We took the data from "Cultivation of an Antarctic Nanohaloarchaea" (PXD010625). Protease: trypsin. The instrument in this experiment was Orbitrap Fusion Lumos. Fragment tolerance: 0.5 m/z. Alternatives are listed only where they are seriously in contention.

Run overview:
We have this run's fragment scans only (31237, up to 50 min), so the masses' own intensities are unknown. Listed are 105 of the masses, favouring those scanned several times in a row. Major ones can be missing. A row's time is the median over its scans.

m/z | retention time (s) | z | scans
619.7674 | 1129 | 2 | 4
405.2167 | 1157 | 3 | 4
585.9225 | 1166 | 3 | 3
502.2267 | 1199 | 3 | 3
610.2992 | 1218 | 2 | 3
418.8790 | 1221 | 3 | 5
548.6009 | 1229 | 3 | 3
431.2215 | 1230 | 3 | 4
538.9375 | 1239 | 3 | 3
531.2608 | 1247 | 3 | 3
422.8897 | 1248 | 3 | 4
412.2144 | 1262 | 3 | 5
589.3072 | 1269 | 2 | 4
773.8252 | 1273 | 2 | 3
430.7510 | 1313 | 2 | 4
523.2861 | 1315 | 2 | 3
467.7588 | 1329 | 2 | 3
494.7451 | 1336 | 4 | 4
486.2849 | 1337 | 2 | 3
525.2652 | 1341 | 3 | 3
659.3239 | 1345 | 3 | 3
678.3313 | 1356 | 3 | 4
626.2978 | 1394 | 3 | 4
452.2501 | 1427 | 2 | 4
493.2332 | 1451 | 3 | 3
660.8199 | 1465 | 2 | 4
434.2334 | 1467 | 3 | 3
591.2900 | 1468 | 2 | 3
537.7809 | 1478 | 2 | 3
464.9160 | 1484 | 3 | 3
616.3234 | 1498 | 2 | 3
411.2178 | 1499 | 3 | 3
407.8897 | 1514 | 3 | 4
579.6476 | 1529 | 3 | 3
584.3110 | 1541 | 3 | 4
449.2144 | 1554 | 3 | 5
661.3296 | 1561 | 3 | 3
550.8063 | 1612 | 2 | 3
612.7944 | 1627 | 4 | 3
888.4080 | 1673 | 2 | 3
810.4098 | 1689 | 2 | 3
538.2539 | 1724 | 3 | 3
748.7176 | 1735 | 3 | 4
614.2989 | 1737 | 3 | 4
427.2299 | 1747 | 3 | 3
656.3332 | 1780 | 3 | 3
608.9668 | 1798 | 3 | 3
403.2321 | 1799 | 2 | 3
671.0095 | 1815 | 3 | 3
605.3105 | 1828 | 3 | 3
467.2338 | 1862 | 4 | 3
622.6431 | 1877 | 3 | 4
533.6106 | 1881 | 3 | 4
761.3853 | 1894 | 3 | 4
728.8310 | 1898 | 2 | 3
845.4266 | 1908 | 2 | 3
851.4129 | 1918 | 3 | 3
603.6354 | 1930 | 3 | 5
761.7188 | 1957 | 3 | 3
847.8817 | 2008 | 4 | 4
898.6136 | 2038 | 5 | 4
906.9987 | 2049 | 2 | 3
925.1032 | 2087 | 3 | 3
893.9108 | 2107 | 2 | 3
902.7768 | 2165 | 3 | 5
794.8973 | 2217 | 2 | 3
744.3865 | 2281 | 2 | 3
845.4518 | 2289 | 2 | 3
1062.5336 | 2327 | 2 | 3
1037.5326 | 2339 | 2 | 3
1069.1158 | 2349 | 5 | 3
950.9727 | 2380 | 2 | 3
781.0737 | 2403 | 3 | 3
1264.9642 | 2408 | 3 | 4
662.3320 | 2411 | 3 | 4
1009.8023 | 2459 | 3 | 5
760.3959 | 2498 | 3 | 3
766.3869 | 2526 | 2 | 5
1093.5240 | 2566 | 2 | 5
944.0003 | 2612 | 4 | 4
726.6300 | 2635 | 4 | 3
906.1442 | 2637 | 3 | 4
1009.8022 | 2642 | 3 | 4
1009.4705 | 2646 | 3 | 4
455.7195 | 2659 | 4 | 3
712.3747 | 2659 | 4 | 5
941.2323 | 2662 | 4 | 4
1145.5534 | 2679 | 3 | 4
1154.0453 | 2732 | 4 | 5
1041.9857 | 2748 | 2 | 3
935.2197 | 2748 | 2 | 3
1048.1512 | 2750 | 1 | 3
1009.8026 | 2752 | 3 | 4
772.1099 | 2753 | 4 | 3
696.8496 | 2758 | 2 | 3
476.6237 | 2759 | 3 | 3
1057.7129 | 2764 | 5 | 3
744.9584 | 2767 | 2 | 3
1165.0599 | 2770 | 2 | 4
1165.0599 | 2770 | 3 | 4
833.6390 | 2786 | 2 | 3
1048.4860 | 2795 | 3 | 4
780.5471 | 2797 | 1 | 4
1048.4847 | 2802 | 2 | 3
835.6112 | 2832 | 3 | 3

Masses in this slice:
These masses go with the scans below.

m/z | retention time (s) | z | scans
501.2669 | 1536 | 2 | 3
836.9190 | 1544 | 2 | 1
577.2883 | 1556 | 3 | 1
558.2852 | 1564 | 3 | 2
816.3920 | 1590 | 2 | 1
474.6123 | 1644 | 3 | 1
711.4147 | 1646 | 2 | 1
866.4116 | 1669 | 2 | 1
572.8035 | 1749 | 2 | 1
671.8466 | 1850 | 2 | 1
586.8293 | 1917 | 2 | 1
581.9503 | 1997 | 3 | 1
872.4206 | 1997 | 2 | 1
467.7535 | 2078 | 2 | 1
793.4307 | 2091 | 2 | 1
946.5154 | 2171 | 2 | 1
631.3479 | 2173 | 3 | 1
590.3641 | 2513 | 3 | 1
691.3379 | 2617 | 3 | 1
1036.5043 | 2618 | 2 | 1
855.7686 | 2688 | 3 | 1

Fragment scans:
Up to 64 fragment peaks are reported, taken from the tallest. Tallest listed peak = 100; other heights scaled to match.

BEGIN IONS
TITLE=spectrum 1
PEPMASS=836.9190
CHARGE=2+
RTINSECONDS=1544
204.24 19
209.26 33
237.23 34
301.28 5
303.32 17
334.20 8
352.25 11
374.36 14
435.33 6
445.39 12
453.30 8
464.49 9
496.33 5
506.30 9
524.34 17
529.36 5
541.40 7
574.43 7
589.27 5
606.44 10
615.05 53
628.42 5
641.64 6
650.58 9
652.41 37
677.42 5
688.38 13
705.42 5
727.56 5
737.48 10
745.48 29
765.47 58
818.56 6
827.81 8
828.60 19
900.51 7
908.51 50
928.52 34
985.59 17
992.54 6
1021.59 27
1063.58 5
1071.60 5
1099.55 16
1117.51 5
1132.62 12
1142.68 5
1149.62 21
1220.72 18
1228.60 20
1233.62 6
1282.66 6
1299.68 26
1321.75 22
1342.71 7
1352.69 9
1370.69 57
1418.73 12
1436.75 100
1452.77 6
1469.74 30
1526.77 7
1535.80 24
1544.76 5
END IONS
Assignment: HVDTAQIYGNEAAVGK
Probability: 99%
Assignments: y2 (204.24), a2 (209.26), b2 (237.23), y3 (303.32), b3-18 (334.20), b3 (352.25), y4 (374.36), b4-18 (435.33), y5 (445.39), b4 (453.30), a5 (496.33), b5-18 (506.30), b5 (524.34), y6 (574.43), b11^2 (615.05), b12^2 (650.58), b6 (652.41), y7 (688.38), y8-18 (727.56), a7 (737.48), y8 (745.48), b7 (765.47), a8 (900.51), y9 (908.51), b8 (928.52), b9 (985.59), y10 (1021.59), a10 (1071.60), b10 (1099.55), y11-17 (1132.62), y11 (1149.62), y12 (1220.72), b11 (1228.60), b12-17 (1282.66), b12 (1299.68), y13 (1321.75), a13 (1342.71), b13-18 (1352.69), b13 (1370.69), y14-18 (1418.73), y14 (1436.75), b14-17 (1452.77), b14 (1469.74), b15 (1526.77), y15 (1535.80)

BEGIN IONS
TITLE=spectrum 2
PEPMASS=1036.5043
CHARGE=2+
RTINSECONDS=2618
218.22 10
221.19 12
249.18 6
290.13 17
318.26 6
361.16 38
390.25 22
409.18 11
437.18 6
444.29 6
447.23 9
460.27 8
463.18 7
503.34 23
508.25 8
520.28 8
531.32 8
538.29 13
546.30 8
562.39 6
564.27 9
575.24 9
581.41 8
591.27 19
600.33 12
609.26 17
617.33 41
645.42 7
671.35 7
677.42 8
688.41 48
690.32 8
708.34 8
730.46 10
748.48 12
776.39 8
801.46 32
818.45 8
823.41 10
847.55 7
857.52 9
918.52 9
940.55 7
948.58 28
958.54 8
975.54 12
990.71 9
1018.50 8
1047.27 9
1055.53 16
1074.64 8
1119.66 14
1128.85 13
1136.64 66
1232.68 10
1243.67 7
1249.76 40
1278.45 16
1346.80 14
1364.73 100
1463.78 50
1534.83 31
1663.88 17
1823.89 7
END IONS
Assignment: TFC[Carbamidomethyl]EAVDLTSFLANIGDAK
Probability: 99%
Assignments: y2 (218.22), a2 (221.19), b2 (249.18), y4 (390.25), b3 (409.18), y5 (503.34), b4-18 (520.28), b4 (538.29), a5 (581.41), b5-18 (591.27), y6-17 (600.33), b5 (609.26), y6 (617.33), y7-17 (671.35), y7 (688.41), b6-18 (690.32), b6 (708.34), y8 (801.46), b7 (823.41), b8-18 (918.52), y9 (948.58), y10-17 (1018.50), y11-17 (1119.66), y11 (1136.64), y12-17 (1232.68), a11 (1243.67), y12 (1249.76), y13-18 (1346.80), y13 (1364.73), y14 (1463.78), y15 (1534.83), y16 (1663.88), y17 (1823.89)

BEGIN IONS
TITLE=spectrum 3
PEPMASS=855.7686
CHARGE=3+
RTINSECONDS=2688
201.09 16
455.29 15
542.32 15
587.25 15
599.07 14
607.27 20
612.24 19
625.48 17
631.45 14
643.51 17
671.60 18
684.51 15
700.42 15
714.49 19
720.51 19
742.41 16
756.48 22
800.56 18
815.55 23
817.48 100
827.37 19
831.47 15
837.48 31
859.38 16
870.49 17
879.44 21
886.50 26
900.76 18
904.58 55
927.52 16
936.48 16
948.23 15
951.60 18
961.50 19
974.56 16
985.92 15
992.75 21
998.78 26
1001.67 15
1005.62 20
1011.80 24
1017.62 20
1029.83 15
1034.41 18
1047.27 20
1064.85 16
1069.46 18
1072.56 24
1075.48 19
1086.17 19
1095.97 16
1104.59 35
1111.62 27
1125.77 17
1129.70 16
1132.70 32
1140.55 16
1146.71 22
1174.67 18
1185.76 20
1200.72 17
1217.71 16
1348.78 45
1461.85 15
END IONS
Assignment: AMLSPSGPEYALSEDLSPLLTFAR
Probability: 99%
Assignments: b6 (587.25), y5 (607.27), y11^2 (631.45), y6 (720.51), y7-17 (800.56), y7 (817.48), b16^2 (831.47), b9 (870.49), y8 (904.58), y17^2 (961.50), y9 (1017.62), b11 (1104.59), y21^2 (1125.77), y10 (1132.70), b12 (1217.71), y12 (1348.78), y13 (1461.85)

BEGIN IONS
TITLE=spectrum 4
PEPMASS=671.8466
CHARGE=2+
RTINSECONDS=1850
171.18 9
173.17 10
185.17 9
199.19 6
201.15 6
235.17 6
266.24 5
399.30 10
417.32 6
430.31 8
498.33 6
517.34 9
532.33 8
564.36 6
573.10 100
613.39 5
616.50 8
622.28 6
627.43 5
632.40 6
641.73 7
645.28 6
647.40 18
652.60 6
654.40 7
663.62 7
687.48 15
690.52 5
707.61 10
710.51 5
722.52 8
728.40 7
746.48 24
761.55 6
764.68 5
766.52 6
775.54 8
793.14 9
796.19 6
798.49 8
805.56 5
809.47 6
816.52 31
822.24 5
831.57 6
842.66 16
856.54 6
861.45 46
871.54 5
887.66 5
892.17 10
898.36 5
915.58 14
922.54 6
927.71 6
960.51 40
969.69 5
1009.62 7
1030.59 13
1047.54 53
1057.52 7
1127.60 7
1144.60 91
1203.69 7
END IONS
Assignment: VVPSVDVDDIER
Probability: 99%
Assignments: a2 (171.18), b2 (199.19), y3-18 (399.30), y3 (417.32), y4 (532.33), y10^2 (573.10), y5 (647.40), y6-18 (728.40), y6 (746.48), y7 (861.45), y8 (960.51), y9-17 (1030.59), y9 (1047.54), y10-17 (1127.60), y10 (1144.60)

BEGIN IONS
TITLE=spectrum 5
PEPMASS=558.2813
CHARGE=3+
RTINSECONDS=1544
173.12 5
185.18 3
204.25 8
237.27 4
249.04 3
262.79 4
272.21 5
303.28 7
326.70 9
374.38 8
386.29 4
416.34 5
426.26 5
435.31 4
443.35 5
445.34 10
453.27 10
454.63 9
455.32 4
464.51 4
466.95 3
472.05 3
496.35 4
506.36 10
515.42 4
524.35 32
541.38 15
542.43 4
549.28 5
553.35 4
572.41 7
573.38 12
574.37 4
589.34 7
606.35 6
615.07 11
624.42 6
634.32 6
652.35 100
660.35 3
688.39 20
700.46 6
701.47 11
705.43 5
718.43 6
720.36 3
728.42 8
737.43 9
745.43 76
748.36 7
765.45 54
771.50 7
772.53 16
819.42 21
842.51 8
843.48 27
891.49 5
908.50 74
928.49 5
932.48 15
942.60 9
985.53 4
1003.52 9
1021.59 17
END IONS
The same neutral mass as scan 1, at another charge and at about the same time. Shared peaks include scan 1's y2, y3, y4, y5, y7, y8, y9 and y10.
Assignment: HVDTAQIYGNEAAVGK
Probability: 99%
Assignments: y2 (204.25), b2 (237.27), b5^2 (262.79), y3 (303.28), b6^2 (326.70), y4 (374.38), b4-18 (435.31), y5 (445.34), b4 (453.27), y9^2 (454.63), a5 (496.35), b5-18 (506.36), b5 (524.35), b10-18^2 (541.38), b11^2 (615.07), b6-18 (634.32), b6 (652.35), y7 (688.39), y8-17 (728.42), a7 (737.43), y8 (745.43), b7 (765.45), y9-17 (891.49), y9 (908.50), b8 (928.49), b9 (985.53), y10 (1021.59)

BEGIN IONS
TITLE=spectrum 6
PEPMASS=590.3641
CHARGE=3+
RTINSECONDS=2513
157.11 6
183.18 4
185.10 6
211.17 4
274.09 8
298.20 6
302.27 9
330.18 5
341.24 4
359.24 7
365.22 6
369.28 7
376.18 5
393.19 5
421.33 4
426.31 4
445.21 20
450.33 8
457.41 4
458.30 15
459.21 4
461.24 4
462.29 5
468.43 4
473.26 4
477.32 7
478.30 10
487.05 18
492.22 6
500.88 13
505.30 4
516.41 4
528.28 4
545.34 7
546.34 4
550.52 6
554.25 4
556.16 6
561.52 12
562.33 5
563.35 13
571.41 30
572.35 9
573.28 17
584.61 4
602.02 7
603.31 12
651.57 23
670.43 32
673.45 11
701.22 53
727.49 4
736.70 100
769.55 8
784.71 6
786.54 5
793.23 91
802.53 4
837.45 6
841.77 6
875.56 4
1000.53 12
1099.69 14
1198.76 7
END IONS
Assignment: SPLAVVRNYVVIVLAR
Probability: 99%
Assignments: b2 (185.10), b3 (298.20), y3 (359.24), b4 (369.28), b5-18 (450.33), y4 (458.30), y4 13C (459.21), b5 (468.43), b9^2 (500.88), b10^2 (550.52), y15^3 (561.52), y5 (571.41), y5 13C (572.35), y10^2 (602.02), y11^2 (651.57), y6 (670.43), y12^2 (701.22), y13^2 (736.70), y7 (769.55), y14^2 (793.23), b8 (837.45), y15^2 (841.77), b9 (1000.53), b10 (1099.69), b11 (1198.76)

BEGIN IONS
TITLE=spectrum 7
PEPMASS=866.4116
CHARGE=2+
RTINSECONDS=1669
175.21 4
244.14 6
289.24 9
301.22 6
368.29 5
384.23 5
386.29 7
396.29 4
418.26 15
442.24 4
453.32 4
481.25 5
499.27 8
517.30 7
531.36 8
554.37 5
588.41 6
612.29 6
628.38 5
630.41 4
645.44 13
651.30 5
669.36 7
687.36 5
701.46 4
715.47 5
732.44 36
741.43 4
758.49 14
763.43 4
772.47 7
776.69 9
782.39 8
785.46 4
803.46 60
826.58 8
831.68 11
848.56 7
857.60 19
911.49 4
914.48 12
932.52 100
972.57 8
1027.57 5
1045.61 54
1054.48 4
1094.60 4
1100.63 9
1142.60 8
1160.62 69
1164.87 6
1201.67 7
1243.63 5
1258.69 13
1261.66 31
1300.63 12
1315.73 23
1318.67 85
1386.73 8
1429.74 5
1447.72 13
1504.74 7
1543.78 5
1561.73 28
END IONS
Assignment: GIGGEGTDIEASNIENR
Probability: 99%
Assignments: y1 (175.21), y2 (289.24), a5 (386.29), b5-18 (396.29), y3 (418.26), b6-18 (453.32), y4 (531.36), b7-18 (554.37), y5-17 (628.38), y5 (645.44), b8-18 (669.36), b8 (687.36), y6 (732.44), b9-18 (782.39), y7-18 (785.46), y7 (803.46), precursor-18^2 (857.60), b10-18 (911.49), y8-18 (914.48), y8 (932.52), a11 (972.57), y9-18 (1027.57), y9 (1045.61), y10-18 (1142.60), y10 (1160.62), b13 (1201.67), y11-18 (1243.63), y11 (1261.66), y12-18 (1300.63), y12 (1318.67), y13-18 (1429.74), y13 (1447.72), y14 (1504.74), y15-18 (1543.78), y15 (1561.73)

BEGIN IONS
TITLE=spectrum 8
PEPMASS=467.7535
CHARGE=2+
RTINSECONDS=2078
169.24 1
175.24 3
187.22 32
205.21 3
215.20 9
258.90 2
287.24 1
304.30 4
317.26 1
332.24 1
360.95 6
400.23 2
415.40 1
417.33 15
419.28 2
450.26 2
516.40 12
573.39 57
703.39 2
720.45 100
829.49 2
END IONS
Assignment: DVFGVLER
Probability: 99%
Assignments: y1 (175.24), a2 (187.22), b2 (215.20), y2 (304.30), y6^2 (360.95), y3-17 (400.23), y3 (417.33), b4 (419.28), y4 (516.40), y5 (573.39), y6-17 (703.39), y6 (720.45)

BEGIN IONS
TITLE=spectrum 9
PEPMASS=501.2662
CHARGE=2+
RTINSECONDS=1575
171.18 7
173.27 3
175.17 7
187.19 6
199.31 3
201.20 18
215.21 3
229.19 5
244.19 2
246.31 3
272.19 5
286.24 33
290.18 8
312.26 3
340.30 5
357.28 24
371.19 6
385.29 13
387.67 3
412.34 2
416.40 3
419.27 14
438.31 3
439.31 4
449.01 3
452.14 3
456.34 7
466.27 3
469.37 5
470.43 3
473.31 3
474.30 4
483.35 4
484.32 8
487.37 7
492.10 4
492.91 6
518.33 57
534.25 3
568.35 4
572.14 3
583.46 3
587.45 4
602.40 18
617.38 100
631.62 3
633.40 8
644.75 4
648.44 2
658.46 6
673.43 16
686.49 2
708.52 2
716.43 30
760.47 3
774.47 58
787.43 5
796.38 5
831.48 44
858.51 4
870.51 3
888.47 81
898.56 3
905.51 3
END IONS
Assignment: LGDVVVEDR
Probability: 99%
Assignments: b2 (171.18), y1 (175.17), y2-18 (272.19), b3 (286.24), y2 (290.18), a4 (357.28), b4 (385.29), y3 (419.27), a5 (456.34), b5-18 (466.27), b5 (484.32), y4 (518.33), b6 (583.46), y5 (617.38), y6 (716.43), y7 (831.48), y8-18 (870.51), y8 (888.47)

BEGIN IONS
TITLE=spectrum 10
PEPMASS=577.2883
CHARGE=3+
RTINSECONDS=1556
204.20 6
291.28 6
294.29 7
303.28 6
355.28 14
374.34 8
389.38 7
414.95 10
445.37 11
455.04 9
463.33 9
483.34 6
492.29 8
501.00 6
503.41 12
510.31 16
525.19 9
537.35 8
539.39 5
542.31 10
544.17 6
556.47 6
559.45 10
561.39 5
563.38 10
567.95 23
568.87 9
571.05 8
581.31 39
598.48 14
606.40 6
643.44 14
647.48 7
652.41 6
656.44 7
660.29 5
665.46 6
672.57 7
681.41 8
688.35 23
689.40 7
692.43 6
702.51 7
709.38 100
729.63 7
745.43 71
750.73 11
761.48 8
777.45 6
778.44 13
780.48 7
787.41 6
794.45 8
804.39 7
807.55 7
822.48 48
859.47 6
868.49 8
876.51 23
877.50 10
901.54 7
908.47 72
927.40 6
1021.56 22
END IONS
Assignment: [Carbamidomethyl]-HVDTAQIYGNEAAVGK
Probability: 45%
Could also be: H[Carbamidomethyl]VDTAQIYGNEAAVGK (25%)
Localization is not certain.
Assignments for the first candidate: y2 (204.20), b5^2 (291.28), b2 (294.29), y3 (303.28), b6^2 (355.28), y4 (374.34), y5 (445.37), y9^2 (455.04), b4-18 (492.29), b4 (510.31), b5-18 (563.38), b5 (581.31), b11^2 (643.44), a6 (681.41), y7 (688.35), y7 13C (689.40), b6-17 (692.43), b6 (709.38), y8 (745.43), a7 (794.45), b7-18 (804.39), b7 (822.48), y9 (908.47), y10 (1021.56)

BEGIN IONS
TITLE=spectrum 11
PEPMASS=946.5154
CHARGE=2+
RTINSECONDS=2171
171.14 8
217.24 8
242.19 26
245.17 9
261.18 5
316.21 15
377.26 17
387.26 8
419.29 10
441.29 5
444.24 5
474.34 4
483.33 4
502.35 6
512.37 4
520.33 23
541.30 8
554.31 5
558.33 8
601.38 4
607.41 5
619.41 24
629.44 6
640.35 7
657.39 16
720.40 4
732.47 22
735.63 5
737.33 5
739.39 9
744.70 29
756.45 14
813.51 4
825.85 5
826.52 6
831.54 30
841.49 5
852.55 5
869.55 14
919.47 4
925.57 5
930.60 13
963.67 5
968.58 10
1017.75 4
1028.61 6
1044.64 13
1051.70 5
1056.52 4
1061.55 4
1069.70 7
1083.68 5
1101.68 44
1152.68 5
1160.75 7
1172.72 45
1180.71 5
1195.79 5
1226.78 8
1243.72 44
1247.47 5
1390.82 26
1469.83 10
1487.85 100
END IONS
Assignment: IGAYPFAAGNVVIVTGTNK
Probability: 99%
Assignments: b2 (171.14), b3 (242.19), y2 (261.18), a4 (377.26), b4-18 (387.26), y4 (419.29), a5 (474.34), y5 (520.33), y6-18 (601.38), y6 (619.41), b7 (720.40), y7 (732.47), y15^2 (744.70), y8-18 (813.51), y8 (831.54), y9 (930.60), y10 (1044.64), b11 (1061.55), y11-18 (1083.68), y11 (1101.68), b12 (1160.75), y12 (1172.72), y13-17 (1226.78), y13 (1243.72), y14 (1390.82), y15-18 (1469.83), y15 (1487.85)

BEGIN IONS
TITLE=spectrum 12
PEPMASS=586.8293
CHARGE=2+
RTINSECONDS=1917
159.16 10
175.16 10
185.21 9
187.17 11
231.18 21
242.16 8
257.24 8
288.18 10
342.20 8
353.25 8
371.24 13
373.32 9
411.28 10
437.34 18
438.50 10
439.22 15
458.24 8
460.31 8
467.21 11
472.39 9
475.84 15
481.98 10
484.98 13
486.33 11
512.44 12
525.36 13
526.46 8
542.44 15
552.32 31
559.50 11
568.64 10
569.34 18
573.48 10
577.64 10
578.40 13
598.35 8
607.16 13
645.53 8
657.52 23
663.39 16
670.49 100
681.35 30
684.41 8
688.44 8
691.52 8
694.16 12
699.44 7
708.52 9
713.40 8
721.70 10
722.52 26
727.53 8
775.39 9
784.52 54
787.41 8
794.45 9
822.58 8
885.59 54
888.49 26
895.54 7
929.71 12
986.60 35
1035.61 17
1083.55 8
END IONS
Assignment: DATTNPSLLLK
Probability: 98%
Assignments: a2 (159.16), b2 (187.17), y2-18 (242.16), b3 (288.18), b4-18 (371.24), y3 (373.32), y4 (486.33), y5 (573.48), y6 (670.49), y7 (784.52), y8 (885.59), b9-18 (895.54), y9 (986.60)

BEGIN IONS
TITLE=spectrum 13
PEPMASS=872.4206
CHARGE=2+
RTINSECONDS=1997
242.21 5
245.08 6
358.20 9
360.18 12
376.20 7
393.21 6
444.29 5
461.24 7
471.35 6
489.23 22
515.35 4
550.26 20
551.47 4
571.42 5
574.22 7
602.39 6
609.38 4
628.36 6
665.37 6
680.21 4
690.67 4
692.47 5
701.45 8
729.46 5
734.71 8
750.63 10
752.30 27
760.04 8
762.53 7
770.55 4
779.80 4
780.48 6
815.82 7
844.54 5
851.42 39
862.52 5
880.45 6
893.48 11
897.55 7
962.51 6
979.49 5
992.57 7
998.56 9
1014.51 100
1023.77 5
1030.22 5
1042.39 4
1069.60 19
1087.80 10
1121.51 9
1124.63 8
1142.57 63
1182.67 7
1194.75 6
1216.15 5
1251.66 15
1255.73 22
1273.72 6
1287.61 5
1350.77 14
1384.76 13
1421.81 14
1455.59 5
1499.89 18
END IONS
Assignment: IMDELKYVSDNFNR
Probability: 99%
Assignments: b2 (245.08), b3 (360.18), a4 (461.24), b4-18 (471.35), b4 (489.23), y4 (550.26), a5 (574.22), b5 (602.39), y10^2 (628.36), y5 (665.37), y12^2 (750.63), y6 (752.30), y13^2 (815.82), y7 (851.42), b7 (893.48), b8 (992.57), y8 (1014.51), y9-18 (1124.63), y9 (1142.57), b10 (1194.75), y10 (1255.73), y11 (1384.76), b12 (1455.59), y12 (1499.89)

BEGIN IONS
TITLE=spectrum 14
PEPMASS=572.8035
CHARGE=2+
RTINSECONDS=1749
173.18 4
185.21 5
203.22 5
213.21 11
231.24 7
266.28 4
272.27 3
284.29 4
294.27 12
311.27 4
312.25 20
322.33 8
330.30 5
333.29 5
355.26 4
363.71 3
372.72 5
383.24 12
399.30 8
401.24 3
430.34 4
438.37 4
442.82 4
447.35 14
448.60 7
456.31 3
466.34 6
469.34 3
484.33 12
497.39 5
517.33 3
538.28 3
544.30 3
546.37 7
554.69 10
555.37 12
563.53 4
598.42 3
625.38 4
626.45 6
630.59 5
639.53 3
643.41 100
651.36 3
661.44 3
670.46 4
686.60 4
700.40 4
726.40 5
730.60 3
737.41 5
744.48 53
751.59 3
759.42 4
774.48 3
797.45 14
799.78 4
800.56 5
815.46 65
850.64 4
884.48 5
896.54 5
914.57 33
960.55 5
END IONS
Assignment: ETVATPVNWK
Probability: 99%
Assignments: a2 (203.22), b2-18 (213.21), b2 (231.24), b3-18 (312.25), y5^2 (322.33), b3 (330.30), y2 (333.29), b4-18 (383.24), y7-18^2 (399.30), b4 (401.24), y3-17 (430.34), y3 (447.35), b5-18 (484.33), y4 (546.37), y5-18 (625.38), y5-17 (626.45), y5 (643.41), a7 (670.46), y6-18 (726.40), y6 (744.48), y7-18 (797.45), y7 (815.46), y8-18 (896.54), y8 (914.57)

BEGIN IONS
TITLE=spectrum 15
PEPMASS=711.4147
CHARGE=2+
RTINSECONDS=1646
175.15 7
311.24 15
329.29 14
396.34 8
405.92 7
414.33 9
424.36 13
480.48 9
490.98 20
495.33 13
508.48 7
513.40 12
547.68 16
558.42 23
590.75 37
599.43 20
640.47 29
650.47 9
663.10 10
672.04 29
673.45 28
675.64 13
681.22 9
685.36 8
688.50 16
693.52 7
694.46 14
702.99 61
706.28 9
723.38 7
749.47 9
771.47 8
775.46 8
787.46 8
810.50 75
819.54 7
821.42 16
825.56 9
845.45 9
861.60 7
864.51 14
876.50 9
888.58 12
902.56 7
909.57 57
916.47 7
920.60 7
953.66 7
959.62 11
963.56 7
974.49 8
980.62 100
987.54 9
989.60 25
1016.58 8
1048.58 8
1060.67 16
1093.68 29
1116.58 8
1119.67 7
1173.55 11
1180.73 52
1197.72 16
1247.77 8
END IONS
Assignment: AAVSIAVHDLAAKR
Probability: 99%
Assignments: y1 (175.15), b4-18 (311.24), b4 (329.29), y7^2 (405.92), a5 (414.33), b5-18 (424.36), y9^2 (490.98), b6-18 (495.33), b6 (513.40), y5 (558.42), y11^2 (590.75), y12^2 (640.47), y6 (673.45), b8 (749.47), y7 (810.50), b9 (864.51), y8 (909.57), b10-18 (959.62), y9-17 (963.56), y9 (980.62), b11 (1048.58), y10 (1093.68), b12 (1119.67), y11 (1180.73), b13 (1247.77)

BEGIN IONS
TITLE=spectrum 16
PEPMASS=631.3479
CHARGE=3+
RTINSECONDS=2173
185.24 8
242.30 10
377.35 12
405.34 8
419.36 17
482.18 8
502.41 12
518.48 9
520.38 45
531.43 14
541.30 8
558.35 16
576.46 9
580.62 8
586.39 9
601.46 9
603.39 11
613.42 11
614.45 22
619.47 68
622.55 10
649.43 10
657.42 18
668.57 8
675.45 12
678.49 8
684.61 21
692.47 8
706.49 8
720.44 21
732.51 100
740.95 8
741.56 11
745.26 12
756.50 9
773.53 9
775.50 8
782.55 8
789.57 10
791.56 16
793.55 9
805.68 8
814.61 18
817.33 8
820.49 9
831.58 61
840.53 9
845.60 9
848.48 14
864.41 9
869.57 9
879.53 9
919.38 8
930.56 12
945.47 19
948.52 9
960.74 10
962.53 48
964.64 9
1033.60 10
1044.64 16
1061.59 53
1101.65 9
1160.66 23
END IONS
The same neutral mass as scan 11, in a different charge state and at about the same time. Recurring here: scan 11's y4, y5, y6, y7, y8, y9, y10 and y11.
Assignment: IGAYPFAAGNVVIVTGTNK
Probability: 99%
Assignments: b3 (242.30), b4 (405.34), y4 (419.36), b10^2 (482.18), b5 or y5-18 (502.41), y5 (520.38), b11^2 (531.43), y6 (619.47), y13^2 (622.55), b6 (649.43), a7 (692.47), b7 (720.44), y7 (732.51), b8-18 (773.53), b8 (791.56), y8 (831.58), b9 (848.48), y9 (930.56), b10 (962.53), y10 (1044.64), b11 (1061.59), y11 (1101.65), b12 (1160.66)

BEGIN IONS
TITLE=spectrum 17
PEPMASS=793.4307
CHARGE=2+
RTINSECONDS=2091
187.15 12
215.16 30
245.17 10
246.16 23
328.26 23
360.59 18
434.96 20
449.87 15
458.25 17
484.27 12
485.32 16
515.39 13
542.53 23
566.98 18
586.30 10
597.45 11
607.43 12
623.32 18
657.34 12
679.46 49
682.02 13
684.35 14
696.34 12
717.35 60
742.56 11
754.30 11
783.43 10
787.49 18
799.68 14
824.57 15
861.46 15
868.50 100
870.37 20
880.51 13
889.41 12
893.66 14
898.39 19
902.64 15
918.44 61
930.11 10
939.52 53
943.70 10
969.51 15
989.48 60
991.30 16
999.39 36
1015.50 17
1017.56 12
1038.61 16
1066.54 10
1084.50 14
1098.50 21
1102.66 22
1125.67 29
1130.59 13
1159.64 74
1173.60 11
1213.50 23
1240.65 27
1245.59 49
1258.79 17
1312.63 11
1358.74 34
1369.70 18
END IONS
Assignment: DVLVGLAGGSSDGLVAR
Probability: 99%
Assignments: a2 (187.15), b2 (215.16), y2 (246.16), b3 or y3-17 (328.26), y4 (458.25), b5 (484.27), y5 (515.39), b6 (597.45), y7 (717.35), y9 (861.46), y10 (918.44), y11 (989.48), y12 (1102.66), y13 (1159.64), y14-18 (1240.65), y14 (1258.79)

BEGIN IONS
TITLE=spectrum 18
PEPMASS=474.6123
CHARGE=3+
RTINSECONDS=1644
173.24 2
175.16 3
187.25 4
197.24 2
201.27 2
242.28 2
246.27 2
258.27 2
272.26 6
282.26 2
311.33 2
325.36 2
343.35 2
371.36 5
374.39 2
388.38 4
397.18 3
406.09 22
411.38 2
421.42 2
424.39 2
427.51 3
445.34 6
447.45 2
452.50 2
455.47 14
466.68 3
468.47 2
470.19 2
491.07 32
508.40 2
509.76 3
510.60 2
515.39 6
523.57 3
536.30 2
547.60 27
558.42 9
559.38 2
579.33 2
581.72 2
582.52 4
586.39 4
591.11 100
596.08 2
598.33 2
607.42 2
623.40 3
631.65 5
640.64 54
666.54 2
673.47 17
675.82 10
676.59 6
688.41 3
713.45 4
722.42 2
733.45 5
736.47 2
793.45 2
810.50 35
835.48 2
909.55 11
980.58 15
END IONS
Same neutral mass as scan 15, at another charge and at about the same time. The peaks in common include that scan's y6, y7, y7^2, y8, y9, y9^2, y11^2 and y12^2.
Assignment: AAVSIAVHDLAAKR
Probability: 99%
Assignments: y1 (175.16), b3 (242.28), y3 (374.39), y7^2 (406.09), y4 (445.34), y8^2 (455.47), y9^2 (491.07), y10^2 (547.60), y5 (558.42), y5 13C (559.38), y11^2 (591.11), y12^2 (640.64), y6 (673.47), y13^2 (675.82), y7 (810.50), y8 (909.55), y9 (980.58)

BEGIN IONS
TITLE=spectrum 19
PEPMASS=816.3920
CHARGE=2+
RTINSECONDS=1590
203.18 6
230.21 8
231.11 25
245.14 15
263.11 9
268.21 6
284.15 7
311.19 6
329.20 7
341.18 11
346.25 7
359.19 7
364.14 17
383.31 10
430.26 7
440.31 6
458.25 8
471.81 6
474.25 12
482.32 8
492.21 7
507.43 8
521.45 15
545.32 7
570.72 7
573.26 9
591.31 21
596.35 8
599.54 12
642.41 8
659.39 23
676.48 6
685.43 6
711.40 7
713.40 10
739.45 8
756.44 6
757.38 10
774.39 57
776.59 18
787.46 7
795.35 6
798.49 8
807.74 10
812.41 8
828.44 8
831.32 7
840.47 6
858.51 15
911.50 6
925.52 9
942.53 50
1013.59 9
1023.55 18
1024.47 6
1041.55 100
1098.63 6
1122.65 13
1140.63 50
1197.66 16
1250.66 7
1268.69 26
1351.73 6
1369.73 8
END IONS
Assignment: TKTDNVDPAVVGATED
Probability: 99%
Assignments: b2 (230.21), y2-18 (245.14), y2 (263.11), y3-18 (346.25), y3 (364.14), b9^2 (471.81), y5-18 (474.25), y5 (492.21), b10^2 (521.45), y6-18 (573.26), y6 (591.31), b12^2 (599.54), b6-17 (642.41), b6 (659.39), b14^2 (685.43), b7-18 (756.44), b7-17 (757.38), b7 (774.39), precursor-18^2 (807.74), y9-18 (840.47), y9 (858.51), b9-17 (925.52), b9 (942.53), a10 (1013.59), b10-18 (1023.55), b10 (1041.55), b11-18 (1122.65), b11 (1140.63), b12 (1197.66), b13-18 (1250.66), b13 (1268.69), b14-18 (1351.73), b14 (1369.73)

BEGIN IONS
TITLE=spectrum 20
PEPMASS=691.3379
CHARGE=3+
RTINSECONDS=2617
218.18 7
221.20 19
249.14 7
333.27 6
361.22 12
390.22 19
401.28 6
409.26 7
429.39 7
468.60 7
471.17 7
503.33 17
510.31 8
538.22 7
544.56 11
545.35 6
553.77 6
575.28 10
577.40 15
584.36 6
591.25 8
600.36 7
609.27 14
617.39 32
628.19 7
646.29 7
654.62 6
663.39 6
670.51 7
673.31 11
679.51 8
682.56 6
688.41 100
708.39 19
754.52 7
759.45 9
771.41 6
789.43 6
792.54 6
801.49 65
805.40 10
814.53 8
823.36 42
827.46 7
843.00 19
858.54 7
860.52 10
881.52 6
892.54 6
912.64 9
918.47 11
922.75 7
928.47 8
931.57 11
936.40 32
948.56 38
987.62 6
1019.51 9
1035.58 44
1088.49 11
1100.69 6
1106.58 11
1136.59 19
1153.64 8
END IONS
The same neutral mass as scan 2, in a different charge state and at about the same time. The peaks in common include scan 2's y2, y4, y5, y6, y7, y8, y9 and y11.
Assignment: TFC[Carbamidomethyl]EAVDLTSFLANIGDAK
Probability: 99%
Assignments: y2 (218.18), a2 (221.20), b2 (249.14), y3 (333.27), y4 (390.22), y8^2 (401.28), b3 (409.26), y5 (503.33), b4 (538.22), b10-18^2 (553.77), b5-18 (591.25), y6-17 (600.36), b5 (609.27), y6 (617.39), y7 (688.41), b6 (708.39), y8 (801.49), b7-18 (805.40), b7 (823.36), y17^2 (912.64), b8-18 (918.47), y9-17 (931.57), b8 (936.40), y9 (948.56), b9-18 (1019.51), y10 (1035.58), b10-18 (1106.58), y11 (1136.59)

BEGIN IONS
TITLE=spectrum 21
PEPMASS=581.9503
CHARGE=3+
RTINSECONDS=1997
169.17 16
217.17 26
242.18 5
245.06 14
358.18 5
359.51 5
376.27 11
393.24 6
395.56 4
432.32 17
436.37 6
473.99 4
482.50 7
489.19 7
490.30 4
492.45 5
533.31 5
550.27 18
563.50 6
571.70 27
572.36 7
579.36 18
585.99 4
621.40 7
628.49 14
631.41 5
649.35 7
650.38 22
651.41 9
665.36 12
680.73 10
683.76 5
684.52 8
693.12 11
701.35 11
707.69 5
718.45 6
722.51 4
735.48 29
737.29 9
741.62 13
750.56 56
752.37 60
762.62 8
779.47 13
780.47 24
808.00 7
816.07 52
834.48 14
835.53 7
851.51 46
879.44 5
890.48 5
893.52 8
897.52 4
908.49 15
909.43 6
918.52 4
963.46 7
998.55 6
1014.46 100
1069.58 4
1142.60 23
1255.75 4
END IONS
Same neutral mass as scan 13, at another charge and at about the same time. Shared peaks include that scan's y6, y7, y8, y9, y10, y10^2, y12^2 and y13^2.
Assignment: IMDELKYVSDNFNR
Probability: 99%
Assignments: a2 (217.17), b2 (245.06), y3 (436.37), b4 (489.19), y4-17 (533.31), y4 (550.27), y9^2 (571.70), y10^2 (628.49), y5 (665.36), y11^2 (693.12), y12-18^2 (741.62), y12^2 (750.56), y6 (752.37), y13^2 (816.07), y7 (851.51), b7 (893.52), y8 (1014.46), y9 (1142.60), y10 (1255.75)

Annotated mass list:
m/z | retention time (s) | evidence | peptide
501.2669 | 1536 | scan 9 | LGDVVVEDR
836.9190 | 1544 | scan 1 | HVDTAQIYGNEAAVGK
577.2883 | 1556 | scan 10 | [Carbamidomethyl]-HVDTAQIYGNEAAVGK (only a guess)
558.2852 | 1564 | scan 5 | HVDTAQIYGNEAAVGK
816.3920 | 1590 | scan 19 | TKTDNVDPAVVGATED
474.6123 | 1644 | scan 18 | AAVSIAVHDLAAKR
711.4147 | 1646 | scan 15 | AAVSIAVHDLAAKR
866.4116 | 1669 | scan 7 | GIGGEGTDIEASNIENR
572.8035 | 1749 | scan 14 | ETVATPVNWK
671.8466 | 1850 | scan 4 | VVPSVDVDDIER
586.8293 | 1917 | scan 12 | DATTNPSLLLK
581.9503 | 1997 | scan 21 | IMDELKYVSDNFNR
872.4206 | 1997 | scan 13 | IMDELKYVSDNFNR
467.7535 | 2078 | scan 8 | DVFGVLER
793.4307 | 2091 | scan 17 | DVLVGLAGGSSDGLVAR
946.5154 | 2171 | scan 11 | IGAYPFAAGNVVIVTGTNK
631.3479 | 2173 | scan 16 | IGAYPFAAGNVVIVTGTNK
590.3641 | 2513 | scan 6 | SPLAVVRNYVVIVLAR
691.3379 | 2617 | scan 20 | TFC[Carbamidomethyl]EAVDLTSFLANIGDAK
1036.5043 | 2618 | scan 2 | TFC[Carbamidomethyl]EAVDLTSFLANIGDAK
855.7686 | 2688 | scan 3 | AMLSPSGPEYALSEDLSPLLTFAR